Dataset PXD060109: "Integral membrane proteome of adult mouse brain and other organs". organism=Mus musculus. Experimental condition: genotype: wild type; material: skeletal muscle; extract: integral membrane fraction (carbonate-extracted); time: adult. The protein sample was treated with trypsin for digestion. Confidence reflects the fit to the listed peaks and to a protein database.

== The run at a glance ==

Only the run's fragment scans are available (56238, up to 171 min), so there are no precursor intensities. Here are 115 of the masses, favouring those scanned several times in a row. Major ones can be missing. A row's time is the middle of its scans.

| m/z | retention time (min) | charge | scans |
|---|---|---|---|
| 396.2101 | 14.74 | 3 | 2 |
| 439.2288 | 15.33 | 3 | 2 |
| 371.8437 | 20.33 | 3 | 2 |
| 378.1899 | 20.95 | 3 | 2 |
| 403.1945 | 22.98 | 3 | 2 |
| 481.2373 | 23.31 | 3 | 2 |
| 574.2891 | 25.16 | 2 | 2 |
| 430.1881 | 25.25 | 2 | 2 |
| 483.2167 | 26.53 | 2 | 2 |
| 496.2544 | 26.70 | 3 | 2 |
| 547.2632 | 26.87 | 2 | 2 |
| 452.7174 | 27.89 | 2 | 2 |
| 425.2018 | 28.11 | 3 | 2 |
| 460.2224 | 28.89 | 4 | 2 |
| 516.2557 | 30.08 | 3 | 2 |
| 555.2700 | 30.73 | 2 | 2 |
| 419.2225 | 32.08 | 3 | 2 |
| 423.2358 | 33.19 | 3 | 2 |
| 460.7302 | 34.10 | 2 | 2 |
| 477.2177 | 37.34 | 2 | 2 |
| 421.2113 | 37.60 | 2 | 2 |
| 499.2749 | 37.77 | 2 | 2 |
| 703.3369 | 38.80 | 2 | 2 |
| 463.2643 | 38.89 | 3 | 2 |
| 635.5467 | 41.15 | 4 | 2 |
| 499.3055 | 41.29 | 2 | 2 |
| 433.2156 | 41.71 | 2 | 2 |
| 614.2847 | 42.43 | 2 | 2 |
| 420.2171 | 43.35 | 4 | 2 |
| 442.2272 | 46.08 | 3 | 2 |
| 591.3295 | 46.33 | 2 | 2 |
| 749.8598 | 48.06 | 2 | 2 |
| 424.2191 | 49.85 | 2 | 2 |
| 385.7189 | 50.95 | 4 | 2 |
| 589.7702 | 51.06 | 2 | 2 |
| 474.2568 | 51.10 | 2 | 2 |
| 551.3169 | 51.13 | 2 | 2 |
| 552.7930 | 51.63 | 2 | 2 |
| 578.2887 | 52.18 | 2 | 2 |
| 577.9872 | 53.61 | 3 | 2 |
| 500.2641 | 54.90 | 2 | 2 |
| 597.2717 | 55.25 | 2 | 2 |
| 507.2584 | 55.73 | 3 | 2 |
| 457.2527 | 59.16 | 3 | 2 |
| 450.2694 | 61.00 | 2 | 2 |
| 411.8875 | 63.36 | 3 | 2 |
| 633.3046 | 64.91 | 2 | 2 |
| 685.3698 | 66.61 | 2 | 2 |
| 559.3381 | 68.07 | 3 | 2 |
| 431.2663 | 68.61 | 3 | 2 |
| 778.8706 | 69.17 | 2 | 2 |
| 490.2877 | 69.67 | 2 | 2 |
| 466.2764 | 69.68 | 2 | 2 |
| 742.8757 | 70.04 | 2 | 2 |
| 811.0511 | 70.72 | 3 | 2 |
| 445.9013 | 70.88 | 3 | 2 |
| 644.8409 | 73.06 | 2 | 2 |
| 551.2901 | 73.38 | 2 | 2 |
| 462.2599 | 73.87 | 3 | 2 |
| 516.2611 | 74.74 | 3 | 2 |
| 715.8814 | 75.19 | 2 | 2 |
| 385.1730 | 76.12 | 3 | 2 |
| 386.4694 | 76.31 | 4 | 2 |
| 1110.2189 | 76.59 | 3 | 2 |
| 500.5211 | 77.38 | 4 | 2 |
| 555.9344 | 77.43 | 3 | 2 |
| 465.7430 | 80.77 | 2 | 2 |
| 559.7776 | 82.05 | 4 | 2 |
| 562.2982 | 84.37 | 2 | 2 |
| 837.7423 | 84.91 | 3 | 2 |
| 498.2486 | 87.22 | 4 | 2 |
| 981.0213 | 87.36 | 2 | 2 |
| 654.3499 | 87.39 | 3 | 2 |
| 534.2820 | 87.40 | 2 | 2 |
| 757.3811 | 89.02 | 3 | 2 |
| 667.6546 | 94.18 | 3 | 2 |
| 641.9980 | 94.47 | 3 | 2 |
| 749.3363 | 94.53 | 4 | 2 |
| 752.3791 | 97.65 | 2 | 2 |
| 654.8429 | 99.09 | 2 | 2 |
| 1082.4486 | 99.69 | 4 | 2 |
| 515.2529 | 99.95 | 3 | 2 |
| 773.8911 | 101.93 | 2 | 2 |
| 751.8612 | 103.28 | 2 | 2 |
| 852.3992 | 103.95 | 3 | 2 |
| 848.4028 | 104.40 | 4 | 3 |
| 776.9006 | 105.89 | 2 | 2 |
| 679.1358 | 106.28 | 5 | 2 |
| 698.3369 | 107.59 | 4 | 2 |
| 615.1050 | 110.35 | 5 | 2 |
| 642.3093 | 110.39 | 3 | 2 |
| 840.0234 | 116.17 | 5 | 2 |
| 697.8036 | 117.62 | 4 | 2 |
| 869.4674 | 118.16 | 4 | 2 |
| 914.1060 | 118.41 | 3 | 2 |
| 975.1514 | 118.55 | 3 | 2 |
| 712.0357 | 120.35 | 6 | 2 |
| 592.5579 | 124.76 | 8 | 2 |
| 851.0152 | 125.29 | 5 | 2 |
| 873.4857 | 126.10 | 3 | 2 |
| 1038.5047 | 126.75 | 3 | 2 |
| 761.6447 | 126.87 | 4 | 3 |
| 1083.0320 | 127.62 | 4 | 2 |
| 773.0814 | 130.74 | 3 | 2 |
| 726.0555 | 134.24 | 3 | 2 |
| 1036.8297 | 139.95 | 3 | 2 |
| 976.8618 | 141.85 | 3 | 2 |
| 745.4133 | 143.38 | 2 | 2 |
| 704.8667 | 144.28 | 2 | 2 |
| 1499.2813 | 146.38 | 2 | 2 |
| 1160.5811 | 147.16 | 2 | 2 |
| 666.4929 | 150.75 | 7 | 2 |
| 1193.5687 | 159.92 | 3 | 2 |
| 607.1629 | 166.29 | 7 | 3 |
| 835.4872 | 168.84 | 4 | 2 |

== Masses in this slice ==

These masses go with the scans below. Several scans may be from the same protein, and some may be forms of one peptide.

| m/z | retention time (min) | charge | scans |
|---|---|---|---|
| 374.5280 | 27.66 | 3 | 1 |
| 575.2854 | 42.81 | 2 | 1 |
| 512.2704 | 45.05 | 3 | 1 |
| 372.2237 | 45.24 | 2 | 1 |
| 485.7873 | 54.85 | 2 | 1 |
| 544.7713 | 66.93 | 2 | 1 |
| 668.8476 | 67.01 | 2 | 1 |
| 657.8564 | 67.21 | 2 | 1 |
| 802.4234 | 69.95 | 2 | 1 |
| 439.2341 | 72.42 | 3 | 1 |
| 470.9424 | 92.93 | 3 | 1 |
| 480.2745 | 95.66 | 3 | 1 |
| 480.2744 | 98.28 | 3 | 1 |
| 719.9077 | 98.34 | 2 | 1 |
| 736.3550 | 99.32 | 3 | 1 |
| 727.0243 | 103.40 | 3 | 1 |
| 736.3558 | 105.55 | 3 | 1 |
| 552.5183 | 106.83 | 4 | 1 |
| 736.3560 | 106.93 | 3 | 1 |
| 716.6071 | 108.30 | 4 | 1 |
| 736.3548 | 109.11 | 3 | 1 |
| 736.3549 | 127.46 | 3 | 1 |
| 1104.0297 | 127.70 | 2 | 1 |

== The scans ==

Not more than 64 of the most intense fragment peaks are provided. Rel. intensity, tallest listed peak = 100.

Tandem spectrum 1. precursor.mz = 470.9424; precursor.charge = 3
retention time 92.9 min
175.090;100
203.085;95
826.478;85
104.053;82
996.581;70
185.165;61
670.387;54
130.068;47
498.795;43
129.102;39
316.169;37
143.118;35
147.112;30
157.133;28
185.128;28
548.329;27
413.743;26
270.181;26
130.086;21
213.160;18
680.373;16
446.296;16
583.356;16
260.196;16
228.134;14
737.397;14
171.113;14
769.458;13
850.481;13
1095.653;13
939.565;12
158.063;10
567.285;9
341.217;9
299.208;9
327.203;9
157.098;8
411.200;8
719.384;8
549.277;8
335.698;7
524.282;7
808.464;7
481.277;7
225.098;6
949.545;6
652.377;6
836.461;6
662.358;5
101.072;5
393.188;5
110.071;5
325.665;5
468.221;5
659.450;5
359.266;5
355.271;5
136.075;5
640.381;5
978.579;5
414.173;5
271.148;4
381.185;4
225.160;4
Matched peaks:
ion	m/z
Imm-M	104.05
Imm-H	110.07
y1-18	129.10
y1-17	130.09
int. GL-28	143.12
y1	147.11
int. VG	157.10
int. AL-28	157.13
int. GL	171.11
a2	175.09
int. AL	185.13
int. LV-28	185.17
b2	203.09
int. LV	213.16
int. SH	225.10
int. GLG	228.13
y2	260.20
int. LVG	270.18
b3	316.17
int. VGLG	327.20
y6^2+	335.70
int. ALVG	341.22
y3	359.27
int. GVSH	381.19
int. VSHS	411.20
y8^2+	413.74
y4	446.30
y10^2+	498.80
y11^2+	548.33
y5	583.36
y6-18	652.38
y6	670.39
y7	769.46
y8-18	808.46
y8	826.48
y9	939.57
y10-18	978.58
y10	996.58
y11	1095.65
Candidates:
- MALVGLGVSHSVLK (confidence 0.99)
From: Cytochrome b-c1 complex subunit 2, mitochondrial (Uqcrc2, Q9DB77)

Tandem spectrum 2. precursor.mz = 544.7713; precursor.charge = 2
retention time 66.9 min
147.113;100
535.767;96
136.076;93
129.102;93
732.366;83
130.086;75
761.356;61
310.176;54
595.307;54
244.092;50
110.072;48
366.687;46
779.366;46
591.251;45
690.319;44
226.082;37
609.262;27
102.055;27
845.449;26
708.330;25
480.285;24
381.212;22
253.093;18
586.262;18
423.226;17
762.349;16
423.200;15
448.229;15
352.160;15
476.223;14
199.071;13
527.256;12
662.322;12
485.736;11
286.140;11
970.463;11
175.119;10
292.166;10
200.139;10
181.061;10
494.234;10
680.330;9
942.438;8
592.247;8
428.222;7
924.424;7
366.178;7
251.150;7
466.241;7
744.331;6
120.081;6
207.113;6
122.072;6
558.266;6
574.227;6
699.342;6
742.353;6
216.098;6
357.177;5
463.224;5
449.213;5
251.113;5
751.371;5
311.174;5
Matched peaks:
ion	m/z
a1	102.06
Imm-H	110.07
y1-18	129.10
y1-17	130.09
Imm-Y	136.08
y1	147.11
a2	216.10
b2-18	226.08
b2	244.09
int. LH	251.15
int. HD	253.09
int. DVA	286.14
y2-18	292.17
y2	310.18
int. HDV	352.16
b3	357.18
int. LHD	366.18
y6^2+	366.69
y3	381.21
int. HDVA	423.20
y7^2+	423.23
a4	466.24
b4-18	476.22
y4	480.29
b4	494.23
p-18^2+	535.77
b5-18	591.25
y5	595.31
b5	609.26
a6	680.33
b6-18	690.32
b6	708.33
y6	732.37
a7	751.37
b7-18	761.36
b7	779.37
y7	845.45
b8-18	924.42
b8	942.44
Candidates:
- ENLHDVAYK (confidence 0.99)
From: Cytochrome b-c1 complex subunit 2, mitochondrial (Uqcrc2, Q9DB77)

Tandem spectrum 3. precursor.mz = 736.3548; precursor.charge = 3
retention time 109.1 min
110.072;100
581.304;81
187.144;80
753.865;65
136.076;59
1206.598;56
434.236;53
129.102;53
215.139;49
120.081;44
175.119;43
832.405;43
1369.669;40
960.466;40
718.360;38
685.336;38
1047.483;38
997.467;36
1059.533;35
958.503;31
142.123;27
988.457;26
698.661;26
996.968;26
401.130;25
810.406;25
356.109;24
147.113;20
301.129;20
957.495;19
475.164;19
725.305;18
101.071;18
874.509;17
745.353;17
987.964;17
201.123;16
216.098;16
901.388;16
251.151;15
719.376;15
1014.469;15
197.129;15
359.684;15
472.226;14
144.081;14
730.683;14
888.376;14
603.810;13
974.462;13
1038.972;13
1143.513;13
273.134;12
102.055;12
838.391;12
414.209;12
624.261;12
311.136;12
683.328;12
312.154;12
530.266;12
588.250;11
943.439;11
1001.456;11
Matched peaks:
ion	m/z
Imm-Q	101.07
Imm-E	102.06
Imm-H	110.07
Imm-F	120.08
Imm-Y	136.08
y1	175.12
a2	187.14
b2-18	197.13
b2	215.14
int. LH	251.15
int. HY-28	273.13
int. HY	301.13
b3-18	312.15
y6^2+	359.68
y4	434.24
y8-17^2+	472.23
int. TS(fo)EE	475.16
y9^2+	530.27
y5	581.30
b5	588.25
y10^2+	603.81
b6-18	683.33
y11^2+	685.34
y17^3+	698.66
y6	718.36
p-17^3+	730.68
b12^2+	745.35
y12^2+	753.87
y13^2+	810.41
y7	832.41
b7	838.39
y8-17	943.44
y8	960.47
y16-18^2+	987.96
y16-17^2+	988.46
y16^2+	996.97
y16^2+ iso1	997.47
b8	1001.46
y17-17^2+	1038.97
y17^2+	1047.48
y9	1059.53
y10	1206.60
y11	1369.67
Candidates:
- ITS(fo)EELHYFVQNHFTSAR (confidence 0.90)
From: Cytochrome b-c1 complex subunit 2, mitochondrial (Uqcrc2, Q9DB77)

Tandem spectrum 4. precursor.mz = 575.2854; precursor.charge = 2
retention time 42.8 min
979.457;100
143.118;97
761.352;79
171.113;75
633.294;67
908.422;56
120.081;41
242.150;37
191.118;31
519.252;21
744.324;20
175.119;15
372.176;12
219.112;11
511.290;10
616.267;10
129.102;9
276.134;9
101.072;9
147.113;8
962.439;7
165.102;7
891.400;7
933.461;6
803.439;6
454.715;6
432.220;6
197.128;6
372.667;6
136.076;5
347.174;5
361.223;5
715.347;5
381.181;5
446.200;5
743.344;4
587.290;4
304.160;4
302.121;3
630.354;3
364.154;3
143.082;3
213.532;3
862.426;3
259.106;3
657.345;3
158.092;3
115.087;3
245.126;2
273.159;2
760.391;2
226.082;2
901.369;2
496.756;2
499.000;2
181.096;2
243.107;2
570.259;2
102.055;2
Matched peaks:
ion	m/z
Imm-Q	101.07
Imm-F	120.08
a2	143.12
y1-17	158.09
b2	171.11
y1	175.12
int. AF-28	191.12
int. AF	219.11
b3	242.15
int. QN	243.11
int. FQ	276.13
y2	304.16
y6-18^2+	372.18
y6-17^2+	372.67
y6^2+	381.18
y3	432.22
y7-17^2+	446.20
y7^2+	454.72
y4	519.25
y5-17	616.27
y5	633.29
y6-18	743.34
y6-17	744.32
y6	761.35
y7-17	891.40
y7	908.42
y8-17	962.44
y8	979.46
Candidates:
- AVAFQNSQT(fo)R (confidence 0.90)
From: Cytochrome b-c1 complex subunit 2, mitochondrial (Uqcrc2, Q9DB77)

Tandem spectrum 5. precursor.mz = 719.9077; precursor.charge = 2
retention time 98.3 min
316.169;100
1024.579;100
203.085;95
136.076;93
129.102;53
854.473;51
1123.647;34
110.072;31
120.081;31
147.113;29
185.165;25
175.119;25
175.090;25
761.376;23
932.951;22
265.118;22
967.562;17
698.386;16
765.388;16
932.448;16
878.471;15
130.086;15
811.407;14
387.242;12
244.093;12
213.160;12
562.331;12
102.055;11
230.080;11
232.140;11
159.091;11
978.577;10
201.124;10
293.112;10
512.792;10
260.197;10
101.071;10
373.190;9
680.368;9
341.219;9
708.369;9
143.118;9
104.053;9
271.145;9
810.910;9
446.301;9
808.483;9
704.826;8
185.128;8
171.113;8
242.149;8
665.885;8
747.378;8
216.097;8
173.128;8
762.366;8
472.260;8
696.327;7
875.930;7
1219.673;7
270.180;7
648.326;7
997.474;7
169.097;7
Compared with scan 1, this peptide measures about 28.00 Da heavier. The peaks in common include that scan's b2, b3, y1, y2 and y4. Shifted by that mass, divided by the ion's charge: that scan's y6 to 698.39, y8 to 854.47, y9 to 967.56, y10 to 1024.58, y10^2+ to 512.79.
Matched peaks:
ion	m/z
Imm-M	104.05
Imm-H	110.07
y1-18	129.10
y1-17	130.09
int. GL-28	143.12
y1	147.11
int. GL	171.11
a2	175.09
int. AL	185.13
int. LV-28	185.17
b2	203.09
int. LV	213.16
y2	260.20
int. LVG	270.18
b3	316.17
int. ALVG	341.22
y4	446.30
b5	472.26
y10^2+	512.79
y11^2+	562.33
y6-18	680.37
y6	698.39
y8	854.47
y9	967.56
y10	1024.58
y11	1123.65
Candidates:
- MALVGLGVS(fo)HSVLK (confidence 0.80)
- MALVGLGVSHS(fo)VLK (confidence 0.10)
From: Cytochrome b-c1 complex subunit 2, mitochondrial (Uqcrc2, Q9DB77)

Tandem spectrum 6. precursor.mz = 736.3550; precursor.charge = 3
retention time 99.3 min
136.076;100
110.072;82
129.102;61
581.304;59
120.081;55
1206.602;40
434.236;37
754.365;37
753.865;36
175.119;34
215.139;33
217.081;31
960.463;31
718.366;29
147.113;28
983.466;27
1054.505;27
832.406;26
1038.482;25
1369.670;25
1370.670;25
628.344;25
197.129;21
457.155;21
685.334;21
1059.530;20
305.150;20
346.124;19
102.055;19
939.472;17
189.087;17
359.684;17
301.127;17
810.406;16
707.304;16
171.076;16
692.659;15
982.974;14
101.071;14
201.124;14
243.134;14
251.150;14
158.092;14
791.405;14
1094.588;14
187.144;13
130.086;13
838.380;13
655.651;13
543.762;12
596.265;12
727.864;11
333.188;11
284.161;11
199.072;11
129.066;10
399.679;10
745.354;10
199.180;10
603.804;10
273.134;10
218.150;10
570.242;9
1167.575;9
Matched peaks:
ion	m/z
Imm-Q	101.07
Imm-E	102.06
Imm-H	110.07
Imm-F	120.08
Imm-Y	136.08
y1-17	158.09
int. TS-18	171.08
y1	175.12
int. TS	189.09
int. SE-18	199.07
a2	215.14
int. SE	217.08
b2	243.13
int. LH	251.15
int. HY-28	273.13
int. HY	301.13
y3	333.19
int. SEE	346.12
y6^2+	359.68
y4	434.24
b5-18	570.24
y5	581.30
y10^2+	603.80
y16^3+	655.65
y11^2+	685.33
y6	718.37
b12^2+	745.35
y12^2+	753.87
y12^2+ iso1	754.37
y13^2+	810.41
y7	832.41
y8	960.46
y16^2+	982.97
y9	1059.53
y10	1206.60
y11	1369.67
y11 iso1	1370.67
Candidates:
- (fo)-ITSEELHYFVQNHFTSAR (confidence 0.35)
- IT(fo)SEELHYFVQNHFTSAR (confidence 0.10)
- ITS(fo)EELHYFVQNHFTSAR (confidence 0.10)
From: Cytochrome b-c1 complex subunit 2, mitochondrial (Uqcrc2, Q9DB77), if the peptide is right

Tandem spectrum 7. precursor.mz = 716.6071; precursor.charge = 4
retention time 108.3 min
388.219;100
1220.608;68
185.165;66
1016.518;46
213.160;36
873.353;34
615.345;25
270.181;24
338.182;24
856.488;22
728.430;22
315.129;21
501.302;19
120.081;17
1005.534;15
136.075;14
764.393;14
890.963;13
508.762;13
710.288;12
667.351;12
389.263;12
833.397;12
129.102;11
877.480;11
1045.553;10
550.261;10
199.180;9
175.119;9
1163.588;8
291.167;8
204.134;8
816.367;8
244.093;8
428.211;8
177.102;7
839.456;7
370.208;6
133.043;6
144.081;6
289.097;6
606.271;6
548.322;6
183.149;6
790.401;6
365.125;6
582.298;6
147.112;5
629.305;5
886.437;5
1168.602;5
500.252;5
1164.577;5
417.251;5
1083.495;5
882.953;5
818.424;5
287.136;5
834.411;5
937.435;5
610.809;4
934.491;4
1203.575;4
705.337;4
Matched peaks:
ion	m/z
Imm-C(cam)	133.04
Imm-Y	136.08
y1	175.12
a2	199.18
y2	338.18
y4	550.26
y5	710.29
y6	873.35
b16^2+	890.96
b8	934.49
b9	1005.53
y8	1083.50
b10	1168.60
Candidates:
- IIENLHDVAYKN(deam)ALANPLYC(cam)PDYR (confidence 0.45)
- IIENLHDVAYKNALAN(deam)PLYC(cam)PDYR (confidence 0.40)
From: Cytochrome b-c1 complex subunit 2, mitochondrial (Uqcrc2, Q9DB77)

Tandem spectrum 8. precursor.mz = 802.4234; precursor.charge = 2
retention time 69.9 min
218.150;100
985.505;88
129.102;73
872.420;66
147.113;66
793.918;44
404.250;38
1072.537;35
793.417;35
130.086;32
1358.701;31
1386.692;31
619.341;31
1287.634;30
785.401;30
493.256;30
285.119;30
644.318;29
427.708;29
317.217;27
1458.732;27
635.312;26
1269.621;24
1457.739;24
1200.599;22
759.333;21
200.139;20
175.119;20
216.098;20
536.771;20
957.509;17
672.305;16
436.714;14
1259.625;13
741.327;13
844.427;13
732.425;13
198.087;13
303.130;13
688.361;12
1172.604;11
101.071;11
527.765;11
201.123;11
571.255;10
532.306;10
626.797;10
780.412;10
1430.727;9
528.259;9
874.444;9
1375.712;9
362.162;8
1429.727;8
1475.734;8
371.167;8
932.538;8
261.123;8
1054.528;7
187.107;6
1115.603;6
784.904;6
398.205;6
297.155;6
Matched peaks:
ion	m/z
Imm-Q	101.07
y1-18	129.10
y1-17	130.09
y1	147.11
int. SV	187.11
int. NT-18	198.09
y2-18	200.14
y2-17	201.12
int. NT	216.10
y2	218.15
int. SQS-18	285.12
int. SQS	303.13
y3	317.22
b7-18^2+	371.17
y4	404.25
b8-18^2+	427.71
b8^2+	436.71
b9^2+	493.26
b10-18^2+	527.77
b10-17^2+	528.26
y5	532.31
b10^2+	536.77
b5	571.26
y6	619.34
b12-18^2+	635.31
b12^2+	644.32
b6	672.31
y7	732.43
b7-18	741.33
b7	759.33
p-18^2+	793.42
p-18^2+ iso1	793.92
a8	844.43
b8	872.42
y9	932.54
a9	957.51
b9	985.51
b10-18	1054.53
b10	1072.54
a11	1172.60
b11	1200.60
a12	1259.63
b12-18	1269.62
b12	1287.63
a13	1358.70
b13	1386.69
b14	1457.74
b14 iso1	1458.73
Candidates:
- (fo)-RGNNTTSLLSQSVAK (confidence 0.30)
- RGNNT(fo)TSLLSQSVAK (confidence 0.30)
From: Cytochrome b-c1 complex subunit 2, mitochondrial (Uqcrc2, Q9DB77), if the peptide is right

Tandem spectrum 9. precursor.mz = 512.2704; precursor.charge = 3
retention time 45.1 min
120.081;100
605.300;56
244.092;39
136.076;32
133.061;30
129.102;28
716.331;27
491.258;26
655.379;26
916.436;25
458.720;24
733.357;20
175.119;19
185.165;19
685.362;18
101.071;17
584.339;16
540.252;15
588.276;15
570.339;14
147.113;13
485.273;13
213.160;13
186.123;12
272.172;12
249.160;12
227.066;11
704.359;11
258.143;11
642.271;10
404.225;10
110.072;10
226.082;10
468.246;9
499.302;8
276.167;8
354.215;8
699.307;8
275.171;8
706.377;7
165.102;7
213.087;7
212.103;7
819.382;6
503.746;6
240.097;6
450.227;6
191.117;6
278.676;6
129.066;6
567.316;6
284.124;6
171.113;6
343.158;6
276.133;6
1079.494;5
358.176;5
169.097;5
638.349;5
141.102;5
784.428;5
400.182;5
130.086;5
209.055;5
Matched peaks:
ion	m/z
Imm-Q	101.07
Imm-F	120.08
b1	171.11
y1	175.12
a2	258.14
int. FQ	276.13
y2	276.17
y6-18^2+	358.18
y3	404.23
b4-17	468.25
b4	485.27
y4	491.26
b5-17	567.32
b5	584.34
y5-17	588.28
y5	605.30
b6-17	638.35
b6	655.38
y6-17	716.33
y6	733.36
b7-18	784.43
Candidates:
- (cam)-IDKAVAFQNSQTR (confidence 0.65)
- IDK(cam)AVAFQNSQTR (confidence 0.20)
From: Cytochrome b-c1 complex subunit 2, mitochondrial (Uqcrc2, Q9DB77)

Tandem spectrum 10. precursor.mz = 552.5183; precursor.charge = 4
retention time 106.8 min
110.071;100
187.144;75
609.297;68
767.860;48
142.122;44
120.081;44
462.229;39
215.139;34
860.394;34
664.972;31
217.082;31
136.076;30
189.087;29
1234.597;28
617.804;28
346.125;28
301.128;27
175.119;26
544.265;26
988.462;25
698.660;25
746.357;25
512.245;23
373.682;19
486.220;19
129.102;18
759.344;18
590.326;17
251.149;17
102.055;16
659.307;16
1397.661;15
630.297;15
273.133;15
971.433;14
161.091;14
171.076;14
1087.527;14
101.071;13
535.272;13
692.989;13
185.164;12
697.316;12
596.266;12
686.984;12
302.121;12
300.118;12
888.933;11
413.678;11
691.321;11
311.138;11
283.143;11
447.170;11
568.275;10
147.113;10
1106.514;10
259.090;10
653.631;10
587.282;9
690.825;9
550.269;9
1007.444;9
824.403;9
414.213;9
Same neutral mass as scan 3, in a different charge state, but 2 min earlier. A modification may sit on another residue here, which would move the fragments between the two sites. The peaks in common include scan 3's b2, y1 and y17^3+.
Matched peaks:
ion	m/z
Imm-Q	101.07
Imm-E	102.06
Imm-H	110.07
Imm-F	120.08
Imm-Y	136.08
int. TS-28	161.09
int. TS-18	171.08
y1	175.12
a2	187.14
int. TS	189.09
b2	215.14
int. SE	217.08
int. LH	251.15
int. EE	259.09
int. HY-28	273.13
int. YF-28	283.14
int. HY	301.13
int. YF	311.14
int. SEE	346.13
y6^2+	373.68
int. LHY	414.21
int. TSEE	447.17
y4	462.23
y8-17^2+	486.22
y12^3+	512.25
y9^2+	544.27
y5	609.30
y10^2+	617.80
y16^3+	664.97
y11-17^2+	690.83
y11-17^2+ iso1	691.32
y17^3+	698.66
y6	746.36
y12-17^2+	759.34
y12^2+	767.86
y13^2+	824.40
y7	860.39
y14^2+	888.93
y8-17	971.43
y8	988.46
y9	1087.53
y10	1234.60
y11	1397.66
Candidates:
- ITSEELHYFVQNHFTS(fo)AR (confidence 0.55)
- ITSEELHYFVQNHFT(fo)SAR (confidence 0.30)
From: Cytochrome b-c1 complex subunit 2, mitochondrial (Uqcrc2, Q9DB77)

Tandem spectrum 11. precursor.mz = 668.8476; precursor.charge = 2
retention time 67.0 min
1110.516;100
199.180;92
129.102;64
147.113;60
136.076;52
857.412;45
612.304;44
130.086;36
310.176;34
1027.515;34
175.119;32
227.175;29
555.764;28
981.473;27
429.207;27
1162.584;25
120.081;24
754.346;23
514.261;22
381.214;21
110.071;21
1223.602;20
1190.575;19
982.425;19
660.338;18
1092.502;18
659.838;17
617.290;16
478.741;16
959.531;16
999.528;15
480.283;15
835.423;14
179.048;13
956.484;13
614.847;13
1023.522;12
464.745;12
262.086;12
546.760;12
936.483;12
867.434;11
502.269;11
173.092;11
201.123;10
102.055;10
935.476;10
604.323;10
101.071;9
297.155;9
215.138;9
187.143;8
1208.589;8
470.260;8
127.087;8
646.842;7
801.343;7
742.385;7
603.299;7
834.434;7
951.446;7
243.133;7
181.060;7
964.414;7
Relative to scan 2, this peptide measures about 248.15 Da heavier. Shared peaks include that scan's y1, y2, y3 and y4. Moved by the same mass: scan 2's b5 to 857.41 (b7 here), b6 to 956.48 (b8 here), b7 to 1027.52 (b9 here), b8 to 1190.58 (b10 here).
Matched peaks:
ion	m/z
Imm-E	102.06
Imm-H	110.07
y1-18	129.10
y1-17	130.09
Imm-Y	136.08
y1	147.11
a2	199.18
int. IE-28	215.14
b2	227.18
int. IE	243.13
y2	310.18
y3	381.21
b7^2+	429.21
b4	470.26
b8^2+	478.74
y4	480.28
b9^2+	514.26
y9-18^2+	546.76
y9^2+	555.76
y10-18^2+	603.30
y10^2+	612.30
y5	617.29
p-18^2+	659.84
p-17^2+	660.34
y6	754.35
b7	857.41
y7	867.43
b8	956.48
y8	981.47
a9	999.53
b9	1027.52
y9-18	1092.50
y9	1110.52
a10	1162.58
b10	1190.58
y10	1223.60
Candidates:
- IIENLHDVAYK with a sodium ion in place of a proton (+21.982 Da) (unlocalised) (confidence 0.90)
From: Cytochrome b-c1 complex subunit 2, mitochondrial (Uqcrc2, Q9DB77)

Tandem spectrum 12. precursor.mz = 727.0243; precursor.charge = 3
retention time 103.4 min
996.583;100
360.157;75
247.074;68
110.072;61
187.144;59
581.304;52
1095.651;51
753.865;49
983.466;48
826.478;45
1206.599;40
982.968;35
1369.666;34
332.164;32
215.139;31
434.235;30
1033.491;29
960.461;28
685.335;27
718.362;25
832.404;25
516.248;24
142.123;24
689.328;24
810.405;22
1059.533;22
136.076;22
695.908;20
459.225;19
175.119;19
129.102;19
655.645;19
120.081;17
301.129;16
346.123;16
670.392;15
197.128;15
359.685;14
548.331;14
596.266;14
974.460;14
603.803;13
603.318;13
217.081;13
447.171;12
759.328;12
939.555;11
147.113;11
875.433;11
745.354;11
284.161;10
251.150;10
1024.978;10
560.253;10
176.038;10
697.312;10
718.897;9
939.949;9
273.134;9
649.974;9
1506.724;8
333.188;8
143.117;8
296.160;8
Compared with scan 3, this peptide measures about 27.99 Da lighter. The peaks in common include that scan's y7, y8, y9, y10, y10^2+, y11, y11^2+ and y12^2+. Moved by the same mass, divided by the ion's charge: scan 3's b5 to 560.25, b7 to 810.41, y16^2+ to 982.97, y17^2+ to 1033.49, y17^3+ to 689.33.
Matched peaks:
ion	m/z
Imm-H	110.07
Imm-F	120.08
Imm-Y	136.08
y1	175.12
a2	187.14
b2-18	197.13
b2	215.14
int. SE	217.08
int. LH	251.15
int. HY-28	273.13
b3-18	284.16
int. HY	301.13
y3	333.19
int. SEE	346.12
y6^2+	359.69
y4	434.24
int. TSEE	447.17
b5	560.25
y5	581.30
y10^2+	603.80
y16^3+	655.65
y11^2+	685.34
y17^3+	689.33
y6	718.36
y12-17^2+	745.35
y12^2+	753.87
b7	810.41
y7	832.40
y8	960.46
y16-17^2+	974.46
y16^2+	982.97
y16^2+ iso1	983.47
y17-17^2+	1024.98
y17^2+	1033.49
y9	1059.53
y10	1206.60
y11	1369.67
y12	1506.72
Candidates:
- ITSEELHYFVQNHFTSAR (confidence 0.99)
From: Cytochrome b-c1 complex subunit 2, mitochondrial (Uqcrc2, Q9DB77)

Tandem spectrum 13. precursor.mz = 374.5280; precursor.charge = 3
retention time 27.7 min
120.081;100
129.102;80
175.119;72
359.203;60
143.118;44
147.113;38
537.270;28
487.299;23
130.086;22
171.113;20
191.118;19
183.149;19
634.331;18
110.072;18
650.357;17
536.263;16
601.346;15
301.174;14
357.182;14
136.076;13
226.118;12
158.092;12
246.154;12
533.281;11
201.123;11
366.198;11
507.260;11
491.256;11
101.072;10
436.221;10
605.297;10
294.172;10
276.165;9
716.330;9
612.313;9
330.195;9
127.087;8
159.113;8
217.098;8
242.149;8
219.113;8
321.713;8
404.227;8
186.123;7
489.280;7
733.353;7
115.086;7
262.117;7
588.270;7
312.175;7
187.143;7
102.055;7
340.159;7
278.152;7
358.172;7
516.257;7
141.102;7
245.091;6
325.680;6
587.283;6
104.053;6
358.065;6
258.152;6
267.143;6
Compared with scan 4, this peptide measures about 27.99 Da lighter. Shared peaks include that scan's b2, b3 and y1. Moved by the same mass: scan 4's y2 to 276.17, y3 to 404.23, y4 to 491.26, y5 to 605.30, y6 to 733.35.
Matched peaks:
ion	m/z
Imm-Q	101.07
Imm-F	120.08
a2	143.12
y1-17	158.09
b2	171.11
y1	175.12
b3	242.15
y2-18	258.15
y2	276.17
y6-18^2+	358.17
y3	404.23
y4	491.26
y5-18	587.28
y5-17	588.27
y5	605.30
y6-17	716.33
y6	733.35
Candidates:
- AVAFQNSQTR (confidence 0.99)
From: Cytochrome b-c1 complex subunit 2, mitochondrial (Uqcrc2, Q9DB77)

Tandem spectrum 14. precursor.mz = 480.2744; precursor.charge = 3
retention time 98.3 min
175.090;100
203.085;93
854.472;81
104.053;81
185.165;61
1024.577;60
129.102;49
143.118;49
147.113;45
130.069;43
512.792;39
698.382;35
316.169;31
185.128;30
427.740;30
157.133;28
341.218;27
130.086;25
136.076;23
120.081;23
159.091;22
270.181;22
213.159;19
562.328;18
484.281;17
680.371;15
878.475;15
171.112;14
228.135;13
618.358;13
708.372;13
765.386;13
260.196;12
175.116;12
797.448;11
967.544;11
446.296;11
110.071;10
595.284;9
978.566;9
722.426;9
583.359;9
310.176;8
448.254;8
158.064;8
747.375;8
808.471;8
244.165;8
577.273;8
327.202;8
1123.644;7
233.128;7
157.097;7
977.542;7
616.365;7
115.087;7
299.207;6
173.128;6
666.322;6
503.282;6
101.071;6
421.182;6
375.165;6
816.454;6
Compared with scan 1, this peptide measures about 28.00 Da heavier. Shared peaks include scan 1's b2, b3, y1, y2, y4 and y5. Moved by the same mass, divided by the ion's charge: scan 1's y6 to 698.38, y7 to 797.45, y8 to 854.47, y8^2+ to 427.74, y10 to 1024.58.
Matched peaks:
ion	m/z
Imm-M	104.05
Imm-H	110.07
y1-18	129.10
y1-17	130.09
int. GL-28	143.12
y1	147.11
int. VG	157.10
int. AL-28	157.13
int. GL	171.11
a2	175.09
int. AL	185.13
int. LV-28	185.17
b2	203.09
int. LV	213.16
int. GLG	228.14
y2	260.20
int. LVG	270.18
b3	316.17
int. VGLG	327.20
int. ALVG	341.22
y8^2+	427.74
y4	446.30
y9^2+	484.28
y10^2+	512.79
y11^2+	562.33
y5	583.36
y6-18	680.37
y6	698.38
y7	797.45
y8	854.47
y10	1024.58
y11	1123.64
Candidates:
- MALVGLGVS(fo)HSVLK (confidence 0.90)
From: Cytochrome b-c1 complex subunit 2, mitochondrial (Uqcrc2, Q9DB77)

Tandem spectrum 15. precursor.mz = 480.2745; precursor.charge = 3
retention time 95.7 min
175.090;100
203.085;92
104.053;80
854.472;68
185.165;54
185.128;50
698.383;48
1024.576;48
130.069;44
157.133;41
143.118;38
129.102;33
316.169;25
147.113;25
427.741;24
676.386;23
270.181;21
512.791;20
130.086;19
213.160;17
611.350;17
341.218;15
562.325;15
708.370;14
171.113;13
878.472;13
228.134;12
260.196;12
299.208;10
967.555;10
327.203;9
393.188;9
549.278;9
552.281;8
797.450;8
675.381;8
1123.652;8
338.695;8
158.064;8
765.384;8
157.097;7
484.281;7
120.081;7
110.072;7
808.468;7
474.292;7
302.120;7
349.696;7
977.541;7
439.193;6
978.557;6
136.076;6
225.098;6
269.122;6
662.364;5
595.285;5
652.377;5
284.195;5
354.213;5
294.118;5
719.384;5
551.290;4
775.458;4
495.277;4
The same precursor as scan 14, but 3 min earlier. A modification may sit on another residue here, which would move the fragments between the two sites. Recurring here: that scan's y7, y8, y8^2+, y9^2+, y10, y10^2+, y11 and y11^2+.
Matched peaks:
ion	m/z
Imm-M	104.05
Imm-H	110.07
y1-18	129.10
y1-17	130.09
int. GL-28	143.12
y1	147.11
int. VG	157.10
int. AL-28	157.13
int. GL	171.11
a2	175.09
int. AL	185.13
int. LV-28	185.17
b2	203.09
int. LV	213.16
int. SH	225.10
int. GLG	228.13
y2	260.20
int. LVG	270.18
int. ALV	284.20
b3	316.17
int. VGLG	327.20
int. ALVG	341.22
y6^2+	349.70
y8^2+	427.74
int. VSHS(fo)	439.19
y4	474.29
y9^2+	484.28
y10^2+	512.79
y11^2+	562.33
y5	611.35
y6	698.38
y7	797.45
y8	854.47
y9	967.56
y10	1024.58
y11	1123.65
Candidates:
- MALVGLGVSHS(fo)VLK (confidence 0.85)
From: Cytochrome b-c1 complex subunit 2, mitochondrial (Uqcrc2, Q9DB77)

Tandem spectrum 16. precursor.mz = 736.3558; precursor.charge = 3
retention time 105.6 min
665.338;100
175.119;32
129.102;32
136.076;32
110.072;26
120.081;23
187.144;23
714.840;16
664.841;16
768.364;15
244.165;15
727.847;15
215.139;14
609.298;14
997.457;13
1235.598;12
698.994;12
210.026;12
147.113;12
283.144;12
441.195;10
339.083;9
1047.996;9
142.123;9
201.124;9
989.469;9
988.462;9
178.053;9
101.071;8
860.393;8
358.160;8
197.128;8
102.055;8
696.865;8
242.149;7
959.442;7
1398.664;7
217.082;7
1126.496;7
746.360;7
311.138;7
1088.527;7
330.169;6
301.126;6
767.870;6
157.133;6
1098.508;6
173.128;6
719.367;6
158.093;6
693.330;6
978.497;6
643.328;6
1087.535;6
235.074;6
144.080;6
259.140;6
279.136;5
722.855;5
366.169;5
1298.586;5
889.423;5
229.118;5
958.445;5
Matched peaks:
ion	m/z
Imm-Q	101.07
Imm-E	102.06
Imm-H	110.07
Imm-F	120.08
Imm-Y	136.08
y1-17	158.09
y1	175.12
a2	187.14
b2-18	197.13
b2	215.14
int. SE	217.08
int. YF-28	283.14
int. YF	311.14
y5	609.30
b11-18^2+	665.34
y6	746.36
y12^2+	767.87
y7	860.39
y8	988.46
y8 iso1	989.47
y9	1087.54
Candidates:
- ITSEELHYFVQNHFTS(fo)AR (confidence 0.25)
- ITSEELHYFVQNHFT(fo)SAR (confidence 0.15)
From: Cytochrome b-c1 complex subunit 2, mitochondrial (Uqcrc2, Q9DB77), if the peptide is right

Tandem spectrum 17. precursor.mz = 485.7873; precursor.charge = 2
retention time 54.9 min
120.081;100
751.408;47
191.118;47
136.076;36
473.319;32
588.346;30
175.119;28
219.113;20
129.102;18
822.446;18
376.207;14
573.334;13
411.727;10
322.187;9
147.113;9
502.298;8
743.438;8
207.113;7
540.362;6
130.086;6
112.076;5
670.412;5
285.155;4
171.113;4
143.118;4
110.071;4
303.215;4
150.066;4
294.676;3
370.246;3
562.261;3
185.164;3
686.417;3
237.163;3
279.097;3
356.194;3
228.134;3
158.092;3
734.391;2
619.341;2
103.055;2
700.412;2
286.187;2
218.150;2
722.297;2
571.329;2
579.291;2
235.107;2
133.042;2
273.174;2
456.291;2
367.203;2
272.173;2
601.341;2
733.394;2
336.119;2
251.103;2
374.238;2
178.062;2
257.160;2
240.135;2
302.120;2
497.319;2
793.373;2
Matched peaks:
ion	m/z
y1-18	129.10
y1-17	130.09
y1	147.11
y2	218.15
b3	228.13
a4	257.16
b4	285.16
y3	374.24
y5	502.30
y6	573.33
y7	686.42
y8	743.44
Candidates:
- GGLGLAGAK(fo)AK (confidence 0.40)
From: Cytochrome b-c1 complex subunit 2, mitochondrial (Uqcrc2, Q9DB77), if the peptide is right

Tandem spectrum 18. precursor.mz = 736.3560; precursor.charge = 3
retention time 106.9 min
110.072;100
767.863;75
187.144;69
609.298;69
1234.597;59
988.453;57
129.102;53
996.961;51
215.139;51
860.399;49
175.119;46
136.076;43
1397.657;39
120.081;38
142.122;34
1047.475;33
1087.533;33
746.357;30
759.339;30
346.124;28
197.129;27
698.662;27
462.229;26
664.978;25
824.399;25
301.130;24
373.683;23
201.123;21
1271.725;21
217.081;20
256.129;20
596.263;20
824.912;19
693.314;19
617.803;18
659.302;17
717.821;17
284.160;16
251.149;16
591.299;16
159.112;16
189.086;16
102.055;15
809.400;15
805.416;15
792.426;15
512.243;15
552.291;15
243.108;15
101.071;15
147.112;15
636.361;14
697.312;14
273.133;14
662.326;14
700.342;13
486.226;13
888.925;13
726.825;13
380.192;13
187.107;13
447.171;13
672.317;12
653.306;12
The same precursor as scan 3, but 2 min earlier. A modification may sit on another residue here, which would move the fragments between the two sites. The peaks in common include scan 3's b2, y1, y16^2+, y17^2+ and y17^3+.
Matched peaks:
ion	m/z
Imm-Q	101.07
Imm-E	102.06
Imm-H	110.07
Imm-F	120.08
Imm-Y	136.08
y1	175.12
a2	187.14
int. TS	189.09
b2-18	197.13
b2	215.14
int. SE	217.08
int. QN	243.11
int. LH	251.15
int. HY-28	273.13
b3-18	284.16
int. HY	301.13
int. SEE	346.12
y6^2+	373.68
int. ELH	380.19
int. TSEE	447.17
y4	462.23
y5	609.30
y10^2+	617.80
y16^3+	664.98
y17^3+	698.66
y6	746.36
y12-17^2+	759.34
y12^2+	767.86
y13^2+	824.40
y7	860.40
y14^2+	888.93
y8	988.45
y16^2+	996.96
y17^2+	1047.48
y9	1087.53
y10	1234.60
y11	1397.66
Candidates:
- ITSEELHYFVQNHFTS(fo)AR (confidence 0.55)
- ITSEELHYFVQNHFT(fo)SAR (confidence 0.30)
From: Cytochrome b-c1 complex subunit 2, mitochondrial (Uqcrc2, Q9DB77)

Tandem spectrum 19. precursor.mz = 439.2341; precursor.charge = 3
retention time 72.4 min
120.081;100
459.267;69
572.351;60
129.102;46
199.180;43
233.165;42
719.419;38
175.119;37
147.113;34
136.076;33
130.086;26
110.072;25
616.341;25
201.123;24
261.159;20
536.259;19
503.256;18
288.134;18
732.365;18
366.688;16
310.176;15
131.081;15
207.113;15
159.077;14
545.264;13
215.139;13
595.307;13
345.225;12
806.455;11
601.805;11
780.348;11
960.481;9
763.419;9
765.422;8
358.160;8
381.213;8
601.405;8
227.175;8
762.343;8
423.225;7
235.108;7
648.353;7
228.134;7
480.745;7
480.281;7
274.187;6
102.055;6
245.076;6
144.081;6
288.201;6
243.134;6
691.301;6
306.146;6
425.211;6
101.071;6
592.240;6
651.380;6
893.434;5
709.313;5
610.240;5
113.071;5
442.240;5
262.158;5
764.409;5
Compared with scan 11, this peptide measures about 21.00 Da lighter. Shared peaks include scan 11's b2, y1, y2, y3 and y4. Shifted by that mass, divided by the ion's charge: scan 11's y8 to 960.48, y9^2+ to 545.26, y10^2+ to 601.81.
Matched peaks:
ion	m/z
Imm-E	102.06
Imm-H	110.07
y1-18	129.10
y1-17	130.09
Imm-Y	136.08
y1	147.11
a2	199.18
b2	227.18
y2	310.18
int. IEN(deam)	358.16
y6^2+	366.69
y3	381.21
y7^2+	423.23
y4	480.28
y8^2+	480.75
y9-18^2+	536.26
y9^2+	545.26
y5	595.31
y10^2+	601.81
y6	732.37
y8	960.48
Candidates:
- IIEN(deam)LHDVAYK (confidence 0.99)
From: Cytochrome b-c1 complex subunit 2, mitochondrial (Uqcrc2, Q9DB77)

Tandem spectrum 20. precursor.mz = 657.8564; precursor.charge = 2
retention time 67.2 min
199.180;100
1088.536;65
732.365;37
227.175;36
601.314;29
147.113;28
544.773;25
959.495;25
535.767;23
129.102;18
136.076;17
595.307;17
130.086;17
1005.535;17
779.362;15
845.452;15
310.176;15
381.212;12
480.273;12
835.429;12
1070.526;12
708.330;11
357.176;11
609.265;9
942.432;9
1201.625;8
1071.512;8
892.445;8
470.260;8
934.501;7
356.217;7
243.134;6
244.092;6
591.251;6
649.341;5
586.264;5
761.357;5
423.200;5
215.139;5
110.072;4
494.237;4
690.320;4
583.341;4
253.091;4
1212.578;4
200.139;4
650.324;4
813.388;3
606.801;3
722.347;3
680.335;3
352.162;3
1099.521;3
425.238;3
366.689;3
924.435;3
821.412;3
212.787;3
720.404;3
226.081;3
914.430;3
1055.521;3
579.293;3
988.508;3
Relative to scan 19, the neutral mass is about 0.98 Da lighter. The peaks in common include that scan's b2, y1, y2, y3, y5, y6 and y6^2+. Shifted by that mass, divided by the ion's charge: that scan's y8 to 959.50, y9^2+ to 544.77, y10^2+ to 601.31.
Matched peaks:
ion	m/z
Imm-H	110.07
y1-18	129.10
y1-17	130.09
Imm-Y	136.08
y1	147.11
a2	199.18
int. IE-28	215.14
int. EN-18	226.08
b2	227.18
int. IE	243.13
int. EN	244.09
int. HD	253.09
y2	310.18
int. HDV	352.16
b3	356.22
int. IEN	357.18
y6^2+	366.69
y3	381.21
int. HDVA	423.20
b4	470.26
int. ENLH	494.24
y9-18^2+	535.77
y9^2+	544.77
b5	583.34
y5	595.31
y10^2+	601.31
p-17^2+	649.34
b6	720.40
y6	732.37
b7	835.43
y7	845.45
b8	934.50
y8	959.50
b9-17	988.51
b9	1005.54
y9-18	1070.53
y9-17	1071.51
y9	1088.54
y10	1201.63
Candidates:
- IIENLHDVAYK (confidence 0.99)
From: Cytochrome b-c1 complex subunit 2, mitochondrial (Uqcrc2, Q9DB77)

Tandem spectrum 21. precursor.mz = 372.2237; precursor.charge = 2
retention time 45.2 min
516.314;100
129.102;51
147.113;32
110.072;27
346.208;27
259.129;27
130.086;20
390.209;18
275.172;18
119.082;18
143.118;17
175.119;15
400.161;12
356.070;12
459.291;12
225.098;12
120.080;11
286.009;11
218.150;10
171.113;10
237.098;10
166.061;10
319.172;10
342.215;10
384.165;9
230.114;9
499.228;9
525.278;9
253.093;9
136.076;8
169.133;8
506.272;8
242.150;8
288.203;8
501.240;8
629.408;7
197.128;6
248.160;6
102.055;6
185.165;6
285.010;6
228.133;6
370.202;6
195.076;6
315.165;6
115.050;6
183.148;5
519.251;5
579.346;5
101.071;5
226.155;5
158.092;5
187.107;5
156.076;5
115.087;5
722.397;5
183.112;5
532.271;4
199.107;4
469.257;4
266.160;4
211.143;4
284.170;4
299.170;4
Matched peaks:
ion	m/z
b2	115.05
y1-18	129.10
y1-17	130.09
y1	147.11
y2	218.15
b3	228.13
int. GLA	242.15
y3	275.17
int. GLAG	299.17
y4	346.21
y5	459.29
y6	516.31
Candidates:
- GGLGLAGAK (confidence 0.99)
From: Cytochrome b-c1 complex subunit 2, mitochondrial (Uqcrc2, Q9DB77)

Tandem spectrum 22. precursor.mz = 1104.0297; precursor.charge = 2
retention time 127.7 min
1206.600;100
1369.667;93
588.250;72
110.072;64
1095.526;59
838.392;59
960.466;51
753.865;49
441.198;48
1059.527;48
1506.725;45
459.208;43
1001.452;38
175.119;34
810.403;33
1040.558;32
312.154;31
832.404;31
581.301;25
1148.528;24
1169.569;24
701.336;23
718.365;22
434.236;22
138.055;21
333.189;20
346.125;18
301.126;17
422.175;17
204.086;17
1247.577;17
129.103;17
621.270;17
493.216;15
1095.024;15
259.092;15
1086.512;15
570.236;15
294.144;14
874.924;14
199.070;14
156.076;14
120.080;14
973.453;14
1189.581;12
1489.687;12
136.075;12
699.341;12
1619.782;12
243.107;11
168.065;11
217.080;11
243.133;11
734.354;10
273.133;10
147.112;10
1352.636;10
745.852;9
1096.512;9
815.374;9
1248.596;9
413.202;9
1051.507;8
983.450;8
Same neutral mass as scan 3, in a different charge state, but 19 min later. A modification may sit on another residue here, which would move the fragments between the two sites. Recurring here: that scan's y6, y7, y8, y9, y10, y11, y12^2+ and y13^2+.
Matched peaks:
ion	m/z
Imm-H	110.07
Imm-F	120.08
Imm-Y	136.08
y1	175.12
int. SE-18	199.07
int. SE	217.08
int. QN	243.11
b2	243.13
int. EE	259.09
int. HY-28	273.13
int. HY	301.13
b3-18	312.15
y3	333.19
int. SEE	346.13
y4	434.24
b4-18	441.20
b4	459.21
b5-18	570.24
y5	581.30
b5	588.25
b6	701.34
y6	718.37
y12^2+	753.87
y13^2+	810.40
y7-17	815.37
y7	832.40
b7	838.39
y14^2+	874.92
y8	960.47
b8-18	983.45
b8	1001.45
y9	1059.53
p-18^2+	1095.02
p-17^2+	1095.53
b9	1148.53
y10-17	1189.58
y10	1206.60
b10	1247.58
y11-17	1352.64
y11	1369.67
b12	1489.69
y12	1506.73
y13	1619.78
Candidates:
- (fo)-ITSEELHYFVQNHFTSAR (confidence 0.90)
From: Cytochrome b-c1 complex subunit 2, mitochondrial (Uqcrc2, Q9DB77)

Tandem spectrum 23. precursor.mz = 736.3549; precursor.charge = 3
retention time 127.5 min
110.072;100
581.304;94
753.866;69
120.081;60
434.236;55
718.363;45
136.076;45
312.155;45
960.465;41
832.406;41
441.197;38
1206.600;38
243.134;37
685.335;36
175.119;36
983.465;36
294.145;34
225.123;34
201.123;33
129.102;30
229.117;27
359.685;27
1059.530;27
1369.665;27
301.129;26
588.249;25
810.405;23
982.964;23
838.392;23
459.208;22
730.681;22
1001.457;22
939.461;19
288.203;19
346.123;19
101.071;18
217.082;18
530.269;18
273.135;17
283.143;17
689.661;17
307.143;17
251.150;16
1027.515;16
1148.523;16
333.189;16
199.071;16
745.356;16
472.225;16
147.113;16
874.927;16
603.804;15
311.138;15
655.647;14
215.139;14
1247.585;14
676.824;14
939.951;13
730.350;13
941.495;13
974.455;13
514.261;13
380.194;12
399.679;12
Same precursor as scan 3, but 18 min later. A modification may sit on another residue here, which would move the fragments between the two sites. Shared peaks include scan 3's y9, y9^2+, y10, y10^2+, y11, y11^2+, y12^2+ and y13^2+.
Matched peaks:
ion	m/z
Imm-Q	101.07
Imm-H	110.07
Imm-F	120.08
Imm-Y	136.08
y1	175.12
int. SE-18	199.07
a2	215.14
int. SE	217.08
b2-18	225.12
b2	243.13
int. LH	251.15
int. HY-28	273.14
int. YF-28	283.14
int. HY	301.13
int. YF	311.14
b3-18	312.16
y3	333.19
int. SEE	346.12
y6^2+	359.69
int. ELH	380.19
y4	434.24
b4-18	441.20
b4	459.21
y8-17^2+	472.23
y9^2+	530.27
y5	581.30
b5	588.25
y10^2+	603.80
y16^3+	655.65
y11-17^2+	676.82
y11^2+	685.34
y6	718.36
p-18^3+	730.35
p-17^3+	730.68
b12^2+	745.36
y12^2+	753.87
y13^2+	810.41
y7	832.41
b7	838.39
y14^2+	874.93
y8	960.47
y16-17^2+	974.46
y16^2+	982.96
y16^2+ iso1	983.47
b8	1001.46
y9	1059.53
b9	1148.52
y10	1206.60
b10	1247.59
y11	1369.67
Candidates:
- (fo)-ITSEELHYFVQNHFTSAR (confidence 0.85)
- IT(fo)SEELHYFVQNHFTSAR (confidence 0.05)
From: Cytochrome b-c1 complex subunit 2, mitochondrial (Uqcrc2, Q9DB77)

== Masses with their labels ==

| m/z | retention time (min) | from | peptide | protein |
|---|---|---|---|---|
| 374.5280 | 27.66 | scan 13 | AVAFQNSQTR | Uqcrc2 |
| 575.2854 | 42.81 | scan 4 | AVAFQNSQT(fo)R | Uqcrc2 |
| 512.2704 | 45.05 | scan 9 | (cam)-IDKAVAFQNSQTR (site uncertain) | Uqcrc2 |
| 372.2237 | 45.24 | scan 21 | GGLGLAGAK | Uqcrc2 |
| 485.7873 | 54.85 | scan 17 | GGLGLAGAK(fo)AK (only a guess) | Uqcrc2, if the peptide is right |
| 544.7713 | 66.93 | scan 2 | ENLHDVAYK | Uqcrc2 |
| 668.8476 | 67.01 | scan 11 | IIENLHDVAYK, carrying a sodium ion in place of a proton (+21.982 Da) at an undetermined site | Uqcrc2 |
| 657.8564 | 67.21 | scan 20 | IIENLHDVAYK | Uqcrc2 |
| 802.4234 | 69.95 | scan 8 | (fo)-RGNNTTSLLSQSVAK (only a guess) | Uqcrc2, if the peptide is right |
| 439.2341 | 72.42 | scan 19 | IIEN(deam)LHDVAYK | Uqcrc2 |
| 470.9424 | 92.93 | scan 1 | MALVGLGVSHSVLK | Uqcrc2 |
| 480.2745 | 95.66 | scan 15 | MALVGLGVSHS(fo)VLK | Uqcrc2 |
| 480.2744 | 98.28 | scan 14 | MALVGLGVS(fo)HSVLK | Uqcrc2 |
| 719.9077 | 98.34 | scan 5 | MALVGLGVS(fo)HSVLK (site uncertain) | Uqcrc2 |
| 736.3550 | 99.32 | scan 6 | (fo)-ITSEELHYFVQNHFTSAR (only a guess) | Uqcrc2, if the peptide is right |
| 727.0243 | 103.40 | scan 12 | ITSEELHYFVQNHFTSAR | Uqcrc2 |
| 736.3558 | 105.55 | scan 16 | ITSEELHYFVQNHFTS(fo)AR (only a guess) | Uqcrc2, if the peptide is right |
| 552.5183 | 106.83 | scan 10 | ITSEELHYFVQNHFTS(fo)AR (site uncertain) | Uqcrc2 |
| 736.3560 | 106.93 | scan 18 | ITSEELHYFVQNHFTS(fo)AR (site uncertain) | Uqcrc2 |
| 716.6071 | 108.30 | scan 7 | IIENLHDVAYKN(deam)ALANPLYC(cam)PDYR (site uncertain) | Uqcrc2 |
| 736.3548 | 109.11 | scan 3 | ITS(fo)EELHYFVQNHFTSAR | Uqcrc2 |
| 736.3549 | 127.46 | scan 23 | (fo)-ITSEELHYFVQNHFTSAR (site uncertain) | Uqcrc2 |
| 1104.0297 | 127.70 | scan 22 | (fo)-ITSEELHYFVQNHFTSAR | Uqcrc2 |

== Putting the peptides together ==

- Scans 1, 2, 3, 4, 5, 7, 9, 10, 11, 12, 13, 14, 15, 18, 19, 20, 21, 22 and 23: 8 peptides of Cytochrome b-c1 complex subunit 2, mitochondrial (Uqcrc2, Q9DB77). These scans cover residues 160-196, 200-231 and 242-250 of its 453 residues. Scans 6, 8, 16 and 17 may belong here too.